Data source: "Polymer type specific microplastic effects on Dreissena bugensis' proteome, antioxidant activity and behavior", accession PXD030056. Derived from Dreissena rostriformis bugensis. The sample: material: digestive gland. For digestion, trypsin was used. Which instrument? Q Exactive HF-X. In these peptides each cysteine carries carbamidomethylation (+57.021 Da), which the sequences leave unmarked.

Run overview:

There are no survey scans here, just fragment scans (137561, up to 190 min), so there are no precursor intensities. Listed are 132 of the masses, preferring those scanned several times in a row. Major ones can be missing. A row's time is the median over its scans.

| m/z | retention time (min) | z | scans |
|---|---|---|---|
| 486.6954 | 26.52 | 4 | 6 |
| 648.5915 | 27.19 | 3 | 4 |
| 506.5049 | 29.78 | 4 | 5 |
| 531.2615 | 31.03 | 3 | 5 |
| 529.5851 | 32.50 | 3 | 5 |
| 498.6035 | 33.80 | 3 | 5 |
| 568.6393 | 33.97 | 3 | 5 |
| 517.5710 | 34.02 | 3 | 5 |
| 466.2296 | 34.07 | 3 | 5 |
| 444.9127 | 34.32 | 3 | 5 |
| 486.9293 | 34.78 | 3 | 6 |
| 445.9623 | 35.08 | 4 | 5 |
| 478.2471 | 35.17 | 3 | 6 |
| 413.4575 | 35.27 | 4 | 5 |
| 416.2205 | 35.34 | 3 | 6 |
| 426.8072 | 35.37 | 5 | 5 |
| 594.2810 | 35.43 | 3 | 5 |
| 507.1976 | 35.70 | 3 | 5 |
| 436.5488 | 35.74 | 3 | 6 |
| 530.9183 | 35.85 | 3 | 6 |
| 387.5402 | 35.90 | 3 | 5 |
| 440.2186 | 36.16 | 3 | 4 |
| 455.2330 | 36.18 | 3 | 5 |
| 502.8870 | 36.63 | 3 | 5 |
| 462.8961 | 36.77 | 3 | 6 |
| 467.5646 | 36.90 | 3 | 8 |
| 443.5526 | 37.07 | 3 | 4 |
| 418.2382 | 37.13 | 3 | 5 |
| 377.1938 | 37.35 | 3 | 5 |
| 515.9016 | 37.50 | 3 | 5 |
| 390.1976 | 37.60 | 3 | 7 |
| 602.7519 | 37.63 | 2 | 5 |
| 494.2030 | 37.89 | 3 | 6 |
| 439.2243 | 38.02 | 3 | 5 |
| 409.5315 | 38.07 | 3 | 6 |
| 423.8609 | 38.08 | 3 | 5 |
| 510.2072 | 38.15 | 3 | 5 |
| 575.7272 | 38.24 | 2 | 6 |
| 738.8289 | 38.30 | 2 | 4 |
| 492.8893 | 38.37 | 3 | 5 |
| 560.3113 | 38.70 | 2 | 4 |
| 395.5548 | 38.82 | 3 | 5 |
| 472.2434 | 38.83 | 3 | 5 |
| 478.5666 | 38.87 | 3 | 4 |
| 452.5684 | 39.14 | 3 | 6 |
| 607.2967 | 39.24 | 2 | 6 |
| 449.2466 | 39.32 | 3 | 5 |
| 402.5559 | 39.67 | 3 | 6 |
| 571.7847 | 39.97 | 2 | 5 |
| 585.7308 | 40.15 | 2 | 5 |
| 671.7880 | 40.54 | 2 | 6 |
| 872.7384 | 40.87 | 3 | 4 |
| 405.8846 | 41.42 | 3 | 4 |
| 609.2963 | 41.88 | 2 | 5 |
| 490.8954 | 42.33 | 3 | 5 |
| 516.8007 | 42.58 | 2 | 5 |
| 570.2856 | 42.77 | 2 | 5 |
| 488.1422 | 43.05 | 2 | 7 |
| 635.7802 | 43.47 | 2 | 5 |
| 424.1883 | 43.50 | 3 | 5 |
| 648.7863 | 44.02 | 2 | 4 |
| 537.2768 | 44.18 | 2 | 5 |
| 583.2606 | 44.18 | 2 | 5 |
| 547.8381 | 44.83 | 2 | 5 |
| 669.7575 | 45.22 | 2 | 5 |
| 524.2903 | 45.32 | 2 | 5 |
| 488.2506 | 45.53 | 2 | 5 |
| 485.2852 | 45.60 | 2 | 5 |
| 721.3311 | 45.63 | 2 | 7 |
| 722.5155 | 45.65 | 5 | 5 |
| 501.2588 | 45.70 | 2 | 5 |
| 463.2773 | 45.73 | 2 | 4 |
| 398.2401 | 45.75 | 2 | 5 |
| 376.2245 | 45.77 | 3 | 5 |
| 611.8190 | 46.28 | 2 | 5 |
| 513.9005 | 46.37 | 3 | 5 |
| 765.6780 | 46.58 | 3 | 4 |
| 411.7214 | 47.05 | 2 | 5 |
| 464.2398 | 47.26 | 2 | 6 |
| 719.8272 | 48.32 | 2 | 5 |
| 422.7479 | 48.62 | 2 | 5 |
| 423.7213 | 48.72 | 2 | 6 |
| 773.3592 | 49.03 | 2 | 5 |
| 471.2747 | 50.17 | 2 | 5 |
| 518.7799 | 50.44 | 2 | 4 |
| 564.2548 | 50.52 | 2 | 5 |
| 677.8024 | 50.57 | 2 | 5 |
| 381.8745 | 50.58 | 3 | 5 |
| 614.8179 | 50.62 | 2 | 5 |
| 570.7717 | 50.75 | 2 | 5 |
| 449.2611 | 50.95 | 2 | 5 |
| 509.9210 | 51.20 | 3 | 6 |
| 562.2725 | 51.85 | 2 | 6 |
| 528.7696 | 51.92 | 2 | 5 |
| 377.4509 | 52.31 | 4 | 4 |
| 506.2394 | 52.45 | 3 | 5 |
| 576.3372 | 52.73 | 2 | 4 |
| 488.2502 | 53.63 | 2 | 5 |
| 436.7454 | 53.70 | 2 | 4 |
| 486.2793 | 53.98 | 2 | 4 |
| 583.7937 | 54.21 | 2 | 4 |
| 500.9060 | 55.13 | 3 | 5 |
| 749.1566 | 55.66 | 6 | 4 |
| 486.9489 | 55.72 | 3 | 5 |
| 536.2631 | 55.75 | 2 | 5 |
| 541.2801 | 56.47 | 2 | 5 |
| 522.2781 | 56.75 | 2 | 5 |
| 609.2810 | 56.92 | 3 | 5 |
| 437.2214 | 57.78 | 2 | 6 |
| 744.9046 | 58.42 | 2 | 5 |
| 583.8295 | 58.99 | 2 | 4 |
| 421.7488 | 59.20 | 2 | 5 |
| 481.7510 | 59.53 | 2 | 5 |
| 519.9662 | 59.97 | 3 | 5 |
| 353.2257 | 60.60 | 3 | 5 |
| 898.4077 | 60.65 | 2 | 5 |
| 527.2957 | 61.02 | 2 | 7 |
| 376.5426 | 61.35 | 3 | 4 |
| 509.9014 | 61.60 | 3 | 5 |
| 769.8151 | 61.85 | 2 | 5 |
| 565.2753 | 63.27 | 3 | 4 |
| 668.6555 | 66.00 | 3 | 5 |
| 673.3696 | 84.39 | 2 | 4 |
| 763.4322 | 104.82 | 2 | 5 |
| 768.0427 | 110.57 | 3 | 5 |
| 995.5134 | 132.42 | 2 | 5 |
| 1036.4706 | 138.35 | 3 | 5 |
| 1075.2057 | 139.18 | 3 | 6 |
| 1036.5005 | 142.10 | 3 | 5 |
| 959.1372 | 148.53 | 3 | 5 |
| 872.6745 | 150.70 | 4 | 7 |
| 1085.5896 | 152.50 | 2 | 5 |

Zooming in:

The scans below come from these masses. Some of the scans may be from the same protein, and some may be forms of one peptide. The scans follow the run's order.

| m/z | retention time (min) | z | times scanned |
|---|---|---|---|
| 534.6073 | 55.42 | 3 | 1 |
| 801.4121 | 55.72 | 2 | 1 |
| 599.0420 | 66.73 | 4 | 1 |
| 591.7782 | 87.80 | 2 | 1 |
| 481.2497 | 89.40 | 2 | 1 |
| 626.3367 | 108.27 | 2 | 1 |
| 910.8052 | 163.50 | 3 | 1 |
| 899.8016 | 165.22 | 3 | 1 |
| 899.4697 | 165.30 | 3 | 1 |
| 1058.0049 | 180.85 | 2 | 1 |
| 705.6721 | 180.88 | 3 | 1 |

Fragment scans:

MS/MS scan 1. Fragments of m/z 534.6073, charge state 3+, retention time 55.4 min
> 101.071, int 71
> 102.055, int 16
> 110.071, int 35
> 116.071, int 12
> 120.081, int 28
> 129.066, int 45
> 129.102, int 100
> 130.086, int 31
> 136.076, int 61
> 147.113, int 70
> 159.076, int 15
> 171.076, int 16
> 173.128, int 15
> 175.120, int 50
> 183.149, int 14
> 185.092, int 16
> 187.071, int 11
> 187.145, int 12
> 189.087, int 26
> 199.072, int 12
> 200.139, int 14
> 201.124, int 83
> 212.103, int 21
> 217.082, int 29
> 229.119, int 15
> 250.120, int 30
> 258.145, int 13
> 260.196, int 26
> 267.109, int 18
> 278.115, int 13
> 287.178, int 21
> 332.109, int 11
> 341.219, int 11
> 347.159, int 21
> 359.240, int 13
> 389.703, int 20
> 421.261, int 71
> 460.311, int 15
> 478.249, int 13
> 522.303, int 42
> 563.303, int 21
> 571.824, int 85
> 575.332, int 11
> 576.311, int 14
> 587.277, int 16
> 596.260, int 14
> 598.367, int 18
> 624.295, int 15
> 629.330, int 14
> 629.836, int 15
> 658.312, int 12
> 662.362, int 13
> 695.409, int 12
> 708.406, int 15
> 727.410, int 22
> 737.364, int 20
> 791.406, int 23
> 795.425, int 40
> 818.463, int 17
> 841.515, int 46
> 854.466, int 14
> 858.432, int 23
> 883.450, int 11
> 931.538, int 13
Ion assignments: 129.102 y1-H2O; 571.824 y10(2+); 101.071 a2; 147.113 y1; 129.066 b2; 130.086 y1-NH3; 260.196 y2; 563.303 y10-NH3(2+); 737.364 y13(2+); 818.463 y7; 102.055 imm. E; 460.311 y4; 629.836 y11(2+) 13C; 629.330 y11(2+); 931.538 y8; 575.332 y5; 332.109 internal SED
Leading candidate: GASEDPNLDKDTVIK - secure, 99%

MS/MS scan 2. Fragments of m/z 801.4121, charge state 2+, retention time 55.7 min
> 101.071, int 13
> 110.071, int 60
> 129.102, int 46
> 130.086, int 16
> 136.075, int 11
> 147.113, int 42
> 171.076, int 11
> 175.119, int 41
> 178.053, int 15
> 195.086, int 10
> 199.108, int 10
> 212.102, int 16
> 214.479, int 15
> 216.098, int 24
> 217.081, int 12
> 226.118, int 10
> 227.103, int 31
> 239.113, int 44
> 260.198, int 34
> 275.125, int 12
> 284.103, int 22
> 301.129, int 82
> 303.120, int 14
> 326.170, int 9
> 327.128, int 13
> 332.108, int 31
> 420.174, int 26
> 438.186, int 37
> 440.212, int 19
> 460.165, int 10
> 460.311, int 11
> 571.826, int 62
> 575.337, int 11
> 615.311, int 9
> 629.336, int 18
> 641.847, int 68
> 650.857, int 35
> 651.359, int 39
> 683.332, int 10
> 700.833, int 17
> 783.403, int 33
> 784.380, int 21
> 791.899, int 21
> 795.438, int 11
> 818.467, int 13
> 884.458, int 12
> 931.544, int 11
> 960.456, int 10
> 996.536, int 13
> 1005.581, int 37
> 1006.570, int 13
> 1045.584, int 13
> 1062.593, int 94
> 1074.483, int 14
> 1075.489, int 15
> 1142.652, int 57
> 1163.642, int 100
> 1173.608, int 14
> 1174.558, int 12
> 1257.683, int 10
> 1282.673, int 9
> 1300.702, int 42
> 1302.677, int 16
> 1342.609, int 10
The same neutral mass as scan 1, in a different charge state and at about the same time. Recurring here: scan 1's y1, y2, y4, y5, y7, y8, y10(2+) and y11(2+).
Ion assignments: 571.826 y10(2+); 1142.652 y10; 129.102 y1-H2O; 147.113 y1; 260.198 y2; 332.108 internal SED; 216.098 b3; 440.212 internal DPNL; 629.336 y11(2+); 130.086 y1-NH3; 327.128 b4-H2O; 1045.584 y9; 101.071 a2; 818.467 y7; 931.544 y8; 460.311 y4; 575.337 y5; 1257.683 y11; 683.332 internal PNLDKD; 1342.609 b13; 460.165 b5
Leading candidate: GASEDPNLDKDTVIK - probable, 90%

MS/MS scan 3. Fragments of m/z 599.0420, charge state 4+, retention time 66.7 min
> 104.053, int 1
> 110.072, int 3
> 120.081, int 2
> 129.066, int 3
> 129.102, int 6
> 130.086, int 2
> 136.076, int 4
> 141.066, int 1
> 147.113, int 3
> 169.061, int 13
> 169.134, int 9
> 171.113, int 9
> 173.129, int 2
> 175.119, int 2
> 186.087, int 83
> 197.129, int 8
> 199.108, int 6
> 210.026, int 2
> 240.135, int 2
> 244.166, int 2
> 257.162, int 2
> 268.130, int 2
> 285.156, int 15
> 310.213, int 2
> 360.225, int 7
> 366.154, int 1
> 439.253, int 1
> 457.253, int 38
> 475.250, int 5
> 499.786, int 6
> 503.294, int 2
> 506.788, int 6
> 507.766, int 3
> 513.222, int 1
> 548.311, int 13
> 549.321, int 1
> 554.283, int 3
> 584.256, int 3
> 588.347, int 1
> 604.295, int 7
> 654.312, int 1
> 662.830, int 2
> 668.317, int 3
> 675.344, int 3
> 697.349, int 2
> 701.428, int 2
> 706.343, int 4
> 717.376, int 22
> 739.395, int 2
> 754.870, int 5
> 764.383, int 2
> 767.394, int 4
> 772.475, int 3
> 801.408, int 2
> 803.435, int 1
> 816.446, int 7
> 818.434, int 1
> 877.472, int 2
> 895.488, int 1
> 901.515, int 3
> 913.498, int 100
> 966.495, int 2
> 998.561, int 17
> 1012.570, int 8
Ion assignments: 754.870 y14(2+); 706.343 y13(2+); 136.076 imm. Y; 584.256 b5; 675.344 y7; 110.072 imm. H; 175.119 y1; 120.081 imm. F; 503.294 y5; 662.830 y12(2+); 697.349 b6; 966.495 y9; 803.435 y8; 654.312 y12-NH3(2+); 513.222 b4; 366.154 b3
Leading candidate: NNHFAISTPSTEQYKGDGIASR - probable, 90%

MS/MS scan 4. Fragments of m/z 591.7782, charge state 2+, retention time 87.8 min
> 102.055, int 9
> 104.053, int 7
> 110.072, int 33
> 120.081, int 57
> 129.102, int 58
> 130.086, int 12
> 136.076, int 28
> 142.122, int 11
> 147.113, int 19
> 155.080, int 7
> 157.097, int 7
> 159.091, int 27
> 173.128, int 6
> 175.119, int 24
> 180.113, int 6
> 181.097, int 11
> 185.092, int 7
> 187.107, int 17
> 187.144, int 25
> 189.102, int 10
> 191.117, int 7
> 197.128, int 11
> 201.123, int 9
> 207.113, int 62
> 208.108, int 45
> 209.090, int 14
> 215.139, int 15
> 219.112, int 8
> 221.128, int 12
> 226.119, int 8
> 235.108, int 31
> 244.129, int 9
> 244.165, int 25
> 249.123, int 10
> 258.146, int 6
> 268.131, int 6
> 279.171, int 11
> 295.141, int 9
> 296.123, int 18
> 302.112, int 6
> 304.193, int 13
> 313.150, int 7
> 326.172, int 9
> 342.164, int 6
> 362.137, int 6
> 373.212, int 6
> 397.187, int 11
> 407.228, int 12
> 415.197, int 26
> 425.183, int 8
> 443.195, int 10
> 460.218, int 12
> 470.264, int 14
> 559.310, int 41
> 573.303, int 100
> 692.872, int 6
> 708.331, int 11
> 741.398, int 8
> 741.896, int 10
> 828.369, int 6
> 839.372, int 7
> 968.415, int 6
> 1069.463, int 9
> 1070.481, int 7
Ion assignments: 129.102 y1-H2O; 136.076 imm. Y; 159.091 imm. W; 244.165 y2; 187.144 a2; 147.113 y1; 215.139 b2; 130.086 y1-NH3; 407.228 y3; 708.331 y5; 197.128 b2-H2O; 326.172 b3-H2O; 1069.463 y8; 102.055 imm. E; 839.372 y6; 104.053 imm. M; 968.415 y7; 362.137 internal TEM
Leading candidate: ITEMWDYPK - secure, 99%

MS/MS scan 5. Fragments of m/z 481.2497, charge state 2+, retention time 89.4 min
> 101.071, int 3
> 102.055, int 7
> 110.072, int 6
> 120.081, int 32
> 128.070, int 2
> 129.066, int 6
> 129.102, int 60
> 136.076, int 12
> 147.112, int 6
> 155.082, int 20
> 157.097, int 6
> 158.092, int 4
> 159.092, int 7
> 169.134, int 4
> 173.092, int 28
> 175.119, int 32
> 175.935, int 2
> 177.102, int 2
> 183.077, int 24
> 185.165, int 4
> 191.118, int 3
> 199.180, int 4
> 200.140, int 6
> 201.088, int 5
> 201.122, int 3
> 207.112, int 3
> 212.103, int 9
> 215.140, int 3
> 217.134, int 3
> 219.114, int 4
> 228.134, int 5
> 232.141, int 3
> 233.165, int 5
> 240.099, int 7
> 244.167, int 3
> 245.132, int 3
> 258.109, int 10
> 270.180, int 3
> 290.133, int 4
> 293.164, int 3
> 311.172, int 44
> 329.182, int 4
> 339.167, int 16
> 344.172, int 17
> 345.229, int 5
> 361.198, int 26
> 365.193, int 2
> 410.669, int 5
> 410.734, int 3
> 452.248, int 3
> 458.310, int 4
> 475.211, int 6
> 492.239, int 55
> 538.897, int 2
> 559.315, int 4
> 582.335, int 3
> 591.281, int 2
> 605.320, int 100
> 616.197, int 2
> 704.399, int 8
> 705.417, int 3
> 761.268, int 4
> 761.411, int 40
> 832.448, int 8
Ion assignments: 605.320 y4; 129.102 internal GV-CO; 492.239 y3; 761.411 y6; 175.119 y1; 173.092 a2; 361.198 y2; 183.077 b2-H2O; 344.172 y2-NH3; 339.167 b4-H2O; 258.109 b3; 832.448 y7; 704.399 y5; 159.092 imm. W; 102.055 a1; 240.099 b3-H2O; 157.097 internal GV; 129.066 internal AG; 475.211 y3-NH3; 228.134 internal AGV; 201.088 b2; 158.092 y1-NH3; 452.248 b5-H2O; 270.180 internal GVL; 245.132 internal LM; 101.071 internal AG-CO
Leading candidate: EAGVLMWR - secure, 99%

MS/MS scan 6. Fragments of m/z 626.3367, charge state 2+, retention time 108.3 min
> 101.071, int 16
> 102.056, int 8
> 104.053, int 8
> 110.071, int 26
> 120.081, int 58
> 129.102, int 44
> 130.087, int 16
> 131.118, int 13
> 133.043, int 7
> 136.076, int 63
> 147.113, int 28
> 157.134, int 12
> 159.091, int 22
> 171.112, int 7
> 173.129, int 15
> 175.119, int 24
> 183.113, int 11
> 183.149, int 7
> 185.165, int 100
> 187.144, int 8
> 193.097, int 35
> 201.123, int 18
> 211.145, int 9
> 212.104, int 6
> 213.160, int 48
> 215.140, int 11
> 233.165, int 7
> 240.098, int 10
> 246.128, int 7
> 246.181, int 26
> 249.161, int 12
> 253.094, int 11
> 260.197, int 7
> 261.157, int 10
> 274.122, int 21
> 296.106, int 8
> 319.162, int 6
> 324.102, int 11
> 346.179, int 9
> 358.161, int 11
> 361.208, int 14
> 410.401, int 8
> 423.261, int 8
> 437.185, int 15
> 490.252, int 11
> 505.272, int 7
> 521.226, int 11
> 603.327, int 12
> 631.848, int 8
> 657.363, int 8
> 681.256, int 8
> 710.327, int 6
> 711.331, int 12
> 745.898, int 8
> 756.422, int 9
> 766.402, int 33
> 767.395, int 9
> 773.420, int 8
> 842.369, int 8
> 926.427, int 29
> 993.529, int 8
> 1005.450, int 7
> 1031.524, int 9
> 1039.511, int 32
Ion assignments: 185.165 a2; 136.076 imm. Y; 213.160 b2; 129.102 y1-H2O; 766.402 y6; 1039.511 y8; 926.427 y7; 147.113 y1; 246.181 y2; 130.087 y1-NH3; 437.185 internal LCY; 361.208 y3; 358.161 internal LED; 521.226 internal YLED; 490.252 y4; 102.056 imm. E; 133.043 imm. C(cam)
Leading candidate: LVLCYLEDVK - secure, 99%

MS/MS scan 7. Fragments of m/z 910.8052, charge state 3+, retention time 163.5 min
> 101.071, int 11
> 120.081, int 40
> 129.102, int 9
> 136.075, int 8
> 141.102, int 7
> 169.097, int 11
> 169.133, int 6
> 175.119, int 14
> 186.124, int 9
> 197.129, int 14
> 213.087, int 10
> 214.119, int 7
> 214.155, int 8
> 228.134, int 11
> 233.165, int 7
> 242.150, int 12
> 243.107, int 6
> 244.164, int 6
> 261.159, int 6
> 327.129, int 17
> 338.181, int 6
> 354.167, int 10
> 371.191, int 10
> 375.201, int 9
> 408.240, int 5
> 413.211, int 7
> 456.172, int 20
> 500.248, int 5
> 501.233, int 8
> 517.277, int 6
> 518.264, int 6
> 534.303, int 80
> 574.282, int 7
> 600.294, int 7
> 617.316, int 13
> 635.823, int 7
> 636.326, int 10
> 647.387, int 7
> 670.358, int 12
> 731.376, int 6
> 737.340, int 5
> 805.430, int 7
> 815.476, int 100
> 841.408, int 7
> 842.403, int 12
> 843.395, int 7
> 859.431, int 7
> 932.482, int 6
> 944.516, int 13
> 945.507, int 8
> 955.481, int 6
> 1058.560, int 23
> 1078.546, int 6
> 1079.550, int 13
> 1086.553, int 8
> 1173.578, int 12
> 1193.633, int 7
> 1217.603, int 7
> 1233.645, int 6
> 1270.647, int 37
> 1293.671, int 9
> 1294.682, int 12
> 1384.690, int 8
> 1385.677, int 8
Ion assignments: 815.476 y7; 534.303 y4; 120.081 imm. F; 1270.647 y11; 1058.560 y9; 456.172 internal PDNE; 327.129 internal NPD; 197.129 internal PV; 175.119 y1; 944.516 y8; 1173.578 y10; 242.150 b2; 842.403 b7-NH3; 169.097 internal PA; 228.134 internal LN; 101.071 a1; 636.326 y11(2+) 13C; 354.167 b3-NH3; 213.087 internal PD; 371.191 b3; 375.201 internal LNF; 186.124 internal VN-CO; 136.075 imm. Y; 214.155 a2; 1384.690 y12; 501.233 b4-NH3; 1086.553 b9; 859.431 b7; 600.294 b5-NH3; 635.823 y11(2+); 141.102 internal PA-CO; 214.119 internal VN; 841.408 b7-H2O; 647.387 y5; 233.165 internal FL-CO; 731.376 b6; 261.159 internal FL; 243.107 internal NQ; 169.133 internal PV-CO; 518.264 b4; 338.181 y2; 955.481 b8-NH3; 517.277 y4-NH3; 1233.645 b10; 500.248 b4-H2O; 408.240 y7(2+)
Leading candidate: QLEFVNQLNFLNPDNEPAIPVYR - secure, 99%

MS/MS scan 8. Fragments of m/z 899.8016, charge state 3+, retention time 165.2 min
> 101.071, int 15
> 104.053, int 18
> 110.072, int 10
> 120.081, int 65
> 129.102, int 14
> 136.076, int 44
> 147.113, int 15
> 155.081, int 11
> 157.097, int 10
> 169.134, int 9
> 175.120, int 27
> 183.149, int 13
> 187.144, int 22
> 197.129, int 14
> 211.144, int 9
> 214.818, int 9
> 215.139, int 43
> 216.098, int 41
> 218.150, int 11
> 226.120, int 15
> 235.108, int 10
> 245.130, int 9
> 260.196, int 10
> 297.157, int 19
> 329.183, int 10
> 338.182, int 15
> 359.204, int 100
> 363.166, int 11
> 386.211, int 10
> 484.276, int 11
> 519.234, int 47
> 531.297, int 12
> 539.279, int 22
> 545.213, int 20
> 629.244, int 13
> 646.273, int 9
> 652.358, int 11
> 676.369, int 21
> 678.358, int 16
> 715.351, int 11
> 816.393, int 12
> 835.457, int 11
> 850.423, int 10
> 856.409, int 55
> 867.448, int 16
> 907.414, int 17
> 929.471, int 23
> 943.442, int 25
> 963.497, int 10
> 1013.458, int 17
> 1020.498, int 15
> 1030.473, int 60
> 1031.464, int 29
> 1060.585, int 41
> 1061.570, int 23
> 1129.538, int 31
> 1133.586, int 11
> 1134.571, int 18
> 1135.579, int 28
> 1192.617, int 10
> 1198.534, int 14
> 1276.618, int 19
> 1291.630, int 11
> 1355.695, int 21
Ion assignments: 120.081 imm. F; 136.076 imm. Y; 215.139 a2; 1060.585 y11; 676.369 y7-NH3; 297.157 internal PQA; 104.053 imm. M; 147.113 y1; 101.071 imm. Q; 129.102 y1-H2O; 835.457 y9; 363.166 internal GAAY; 329.183 a3; 260.196 y2
Leading candidate: ELNFVTISSTLATQMPQAAGAAYAIK via the M+1 peak - outside chance, 30%; else ELN[Deamidated]FVTISSTLATQMPQAAGAAYAIK - outside chance, 5%; else something else - favoured, 65%
The 1 Da shift has two readings: isotope or deamidation.

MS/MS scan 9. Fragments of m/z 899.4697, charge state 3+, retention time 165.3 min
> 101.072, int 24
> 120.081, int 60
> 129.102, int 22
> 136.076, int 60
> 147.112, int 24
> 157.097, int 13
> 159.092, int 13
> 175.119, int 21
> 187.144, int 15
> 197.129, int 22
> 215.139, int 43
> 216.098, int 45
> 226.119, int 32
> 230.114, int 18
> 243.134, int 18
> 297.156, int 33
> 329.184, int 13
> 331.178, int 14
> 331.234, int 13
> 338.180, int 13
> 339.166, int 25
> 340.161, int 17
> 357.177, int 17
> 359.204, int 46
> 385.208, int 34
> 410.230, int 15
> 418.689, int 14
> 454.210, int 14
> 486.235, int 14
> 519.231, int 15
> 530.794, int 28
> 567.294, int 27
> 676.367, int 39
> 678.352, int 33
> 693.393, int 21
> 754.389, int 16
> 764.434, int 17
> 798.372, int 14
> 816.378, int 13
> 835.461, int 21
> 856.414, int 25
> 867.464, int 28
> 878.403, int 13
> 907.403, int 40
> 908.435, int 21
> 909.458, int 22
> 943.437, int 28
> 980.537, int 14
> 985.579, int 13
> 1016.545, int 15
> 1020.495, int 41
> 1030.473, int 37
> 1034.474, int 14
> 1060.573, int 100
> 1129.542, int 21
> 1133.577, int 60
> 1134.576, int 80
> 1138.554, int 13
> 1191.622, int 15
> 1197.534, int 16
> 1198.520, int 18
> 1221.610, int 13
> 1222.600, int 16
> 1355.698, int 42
Ion assignments: 1060.573 y11; 120.081 imm. F; 136.076 imm. Y; 215.139 a2; 676.367 y7-NH3; 297.156 internal PQA; 530.794 y11(2+); 339.166 b3-H2O; 147.112 y1; 101.072 imm. Q; 129.102 y1-H2O; 835.461 y9; 693.393 y7; 243.134 b2; 764.434 y8; 357.177 b3; 1191.622 y12; 486.235 b4-H2O; 331.234 y3; 329.184 a3
Leading candidate: ELNFVTISSTLATQMPQAAGAAYAIK - probable, 90%

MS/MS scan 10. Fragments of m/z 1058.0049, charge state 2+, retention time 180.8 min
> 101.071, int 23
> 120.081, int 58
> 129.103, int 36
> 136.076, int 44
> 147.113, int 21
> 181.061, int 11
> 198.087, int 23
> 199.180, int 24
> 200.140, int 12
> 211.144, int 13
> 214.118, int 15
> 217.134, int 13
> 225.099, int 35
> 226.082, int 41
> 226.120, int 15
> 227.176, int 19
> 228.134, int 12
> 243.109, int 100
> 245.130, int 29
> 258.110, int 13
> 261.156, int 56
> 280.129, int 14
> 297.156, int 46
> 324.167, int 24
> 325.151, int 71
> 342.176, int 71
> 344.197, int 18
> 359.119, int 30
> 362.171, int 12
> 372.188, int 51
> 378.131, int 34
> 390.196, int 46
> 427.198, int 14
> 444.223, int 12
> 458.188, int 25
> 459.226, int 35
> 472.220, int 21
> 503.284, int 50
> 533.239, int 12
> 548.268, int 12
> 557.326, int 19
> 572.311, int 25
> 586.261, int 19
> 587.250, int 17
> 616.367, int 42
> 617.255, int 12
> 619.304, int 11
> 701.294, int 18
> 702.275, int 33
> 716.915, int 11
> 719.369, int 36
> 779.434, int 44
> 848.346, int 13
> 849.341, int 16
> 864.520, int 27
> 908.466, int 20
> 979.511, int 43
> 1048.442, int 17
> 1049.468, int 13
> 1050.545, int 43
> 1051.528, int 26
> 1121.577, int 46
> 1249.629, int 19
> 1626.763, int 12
Ion assignments: 243.109 b2; 342.176 b3; 325.151 b3-NH3; 120.081 imm. F; 261.156 y2; 372.188 y3-H2O; 503.284 y4; 390.196 y3; 1121.577 y10; 136.076 imm. Y; 779.434 y6; 979.511 y8; 1050.545 y9; 616.367 y5; 226.082 b2-NH3; 129.103 y1-H2O; 225.099 b2-H2O; 378.131 internal FDD; 702.275 b6-NH3; 324.167 b3-H2O; 199.180 internal LI-CO; 101.071 a1; 147.113 y1; 472.220 b4-NH3; 908.466 y7; 227.176 internal LI; 1249.629 y11; 586.261 b5-H2O; 701.294 b6-H2O; 1048.442 b9-NH3; 587.250 b5-NH3; 849.341 b7-NH3; 214.118 internal NV; 848.346 b7-H2O; 1626.763 y14; 362.171 internal VFD
Leading candidate: QNVFDDFQAAAEYLIQ[Deamidated]NK - probable, 95%

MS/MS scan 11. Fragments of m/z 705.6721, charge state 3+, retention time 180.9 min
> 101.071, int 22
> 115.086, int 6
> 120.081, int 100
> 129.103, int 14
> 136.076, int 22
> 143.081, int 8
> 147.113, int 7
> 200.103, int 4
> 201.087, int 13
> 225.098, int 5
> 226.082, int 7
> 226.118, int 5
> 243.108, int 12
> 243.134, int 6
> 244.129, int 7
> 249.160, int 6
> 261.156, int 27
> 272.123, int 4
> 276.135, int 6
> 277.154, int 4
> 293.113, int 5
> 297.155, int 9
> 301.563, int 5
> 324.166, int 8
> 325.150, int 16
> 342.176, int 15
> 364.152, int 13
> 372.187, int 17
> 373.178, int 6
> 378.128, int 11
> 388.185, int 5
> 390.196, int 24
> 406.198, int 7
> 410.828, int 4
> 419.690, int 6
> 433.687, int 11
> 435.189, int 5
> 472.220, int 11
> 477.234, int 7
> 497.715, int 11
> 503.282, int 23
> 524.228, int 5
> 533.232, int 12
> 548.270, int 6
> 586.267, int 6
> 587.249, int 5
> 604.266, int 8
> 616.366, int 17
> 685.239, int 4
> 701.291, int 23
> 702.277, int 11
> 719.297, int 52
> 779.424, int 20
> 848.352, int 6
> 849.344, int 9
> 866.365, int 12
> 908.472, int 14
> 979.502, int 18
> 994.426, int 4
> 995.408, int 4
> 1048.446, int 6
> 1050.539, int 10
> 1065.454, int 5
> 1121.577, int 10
Same neutral mass as scan 10, in a different charge state and at about the same time. Recurring here: scan 10's y3, y4, y5, y6, y7, y8, y9 and y10.
Ion assignments: 120.081 imm. F; 719.297 b6; 261.156 y2; 390.196 y3; 503.282 y4; 701.291 b6-H2O; 136.076 imm. Y; 101.071 a1; 779.424 y6; 979.502 y8; 372.187 y3-H2O; 616.366 y5; 325.150 b3-NH3; 342.176 b3; 129.103 y1-H2O; 908.472 y7; 364.152 internal AEY; 201.087 internal AE; 243.108 b2; 866.365 b7; 472.220 b4-NH3; 378.128 internal FDD; 702.277 b6-NH3; 1050.539 y9; 1121.577 y10; 849.344 b7-NH3; 604.266 b5; 143.081 internal AA; 324.166 b3-H2O; 244.129 y2-NH3; 226.082 b2-NH3; 477.234 internal AEYL; 147.113 y1; 406.198 internal EYL; 276.135 internal FQ; 243.134 internal IQ[Deamidated]; 249.160 internal YL-CO; 586.267 b5-H2O; 373.178 y3-NH3; 115.086 internal AA-CO; 1048.446 b9-NH3; 848.352 b7-H2O; 435.189 internal AAEY; 293.113 internal EY; 1065.454 b9; 225.098 b2-H2O; 587.249 b5-NH3; 388.185 internal EYL-H2O; 994.426 b8; 272.123 internal AAE; 277.154 internal YL; 200.103 internal QA
Leading candidate: QNVFDDFQAAAEYLIQ[Deamidated]NK - probable, 95%; else QNVFDDFQAAAEYLIQN[Deamidated]K - outside chance, 5%
These differ only in where the modification sits.

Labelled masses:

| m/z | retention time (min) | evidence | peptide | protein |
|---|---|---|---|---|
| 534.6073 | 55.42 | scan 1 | GASEDPNLDKDTVIK | 2-oxoisovalerate dehydrogenase subunit alpha (A0A9D4R254) |
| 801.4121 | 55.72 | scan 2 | GASEDPNLDKDTVIK | 2-oxoisovalerate dehydrogenase subunit alpha (A0A9D4R254) |
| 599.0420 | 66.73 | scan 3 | NNHFAISTPSTEQYKGDGIASR | 2-oxoisovalerate dehydrogenase subunit alpha (A0A9D4R254) |
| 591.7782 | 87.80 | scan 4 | ITEMWDYPK | Prolyl endopeptidase (A0A9D4S9Z4) |
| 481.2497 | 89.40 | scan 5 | EAGVLMWR | 2-oxoisovalerate dehydrogenase subunit alpha (A0A9D4R254) |
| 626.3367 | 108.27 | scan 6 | LVLCYLEDVK | Prolyl endopeptidase (A0A9D4S9Z4) |
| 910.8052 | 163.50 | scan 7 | QLEFVNQLNFLNPDNEPAIPVYR | 2-oxoisovalerate dehydrogenase subunit alpha (A0A9D4R254) |
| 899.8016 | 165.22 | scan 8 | ELNFVTISSTLATQMPQAAGAAYAIK via the M+1 peak (only a guess) | 2-oxoisovalerate dehydrogenase subunit alpha (A0A9D4R254), if the peptide is right |
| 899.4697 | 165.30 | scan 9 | ELNFVTISSTLATQMPQAAGAAYAIK | 2-oxoisovalerate dehydrogenase subunit alpha (A0A9D4R254) |
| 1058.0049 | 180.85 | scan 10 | QNVFDDFQAAAEYLIQ[Deamidated]NK | Prolyl endopeptidase (A0A9D4S9Z4) |
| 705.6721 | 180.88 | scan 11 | QNVFDDFQAAAEYLIQ[Deamidated]NK (site uncertain) | Prolyl endopeptidase (A0A9D4S9Z4) |

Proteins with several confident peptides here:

- Scans 1, 2, 3, 5, 7 and 9: 5 peptides of 2-oxoisovalerate dehydrogenase subunit alpha (DPMN_093686, A0A9D4R254, Dreissena polymorpha). These scans cover residues 52-74, 87-101, 157-164, 196-221 and 263-284 of its 445 residues. Scan 8 may belong here too.
- Scans 4, 6, 10 and 11: 3 peptides of Prolyl endopeptidase (DPMN_021458, A0A9D4S9Z4, Dreissena polymorpha). These scans cover residues 62-70, 344-353 and 519-536 of its 704 residues.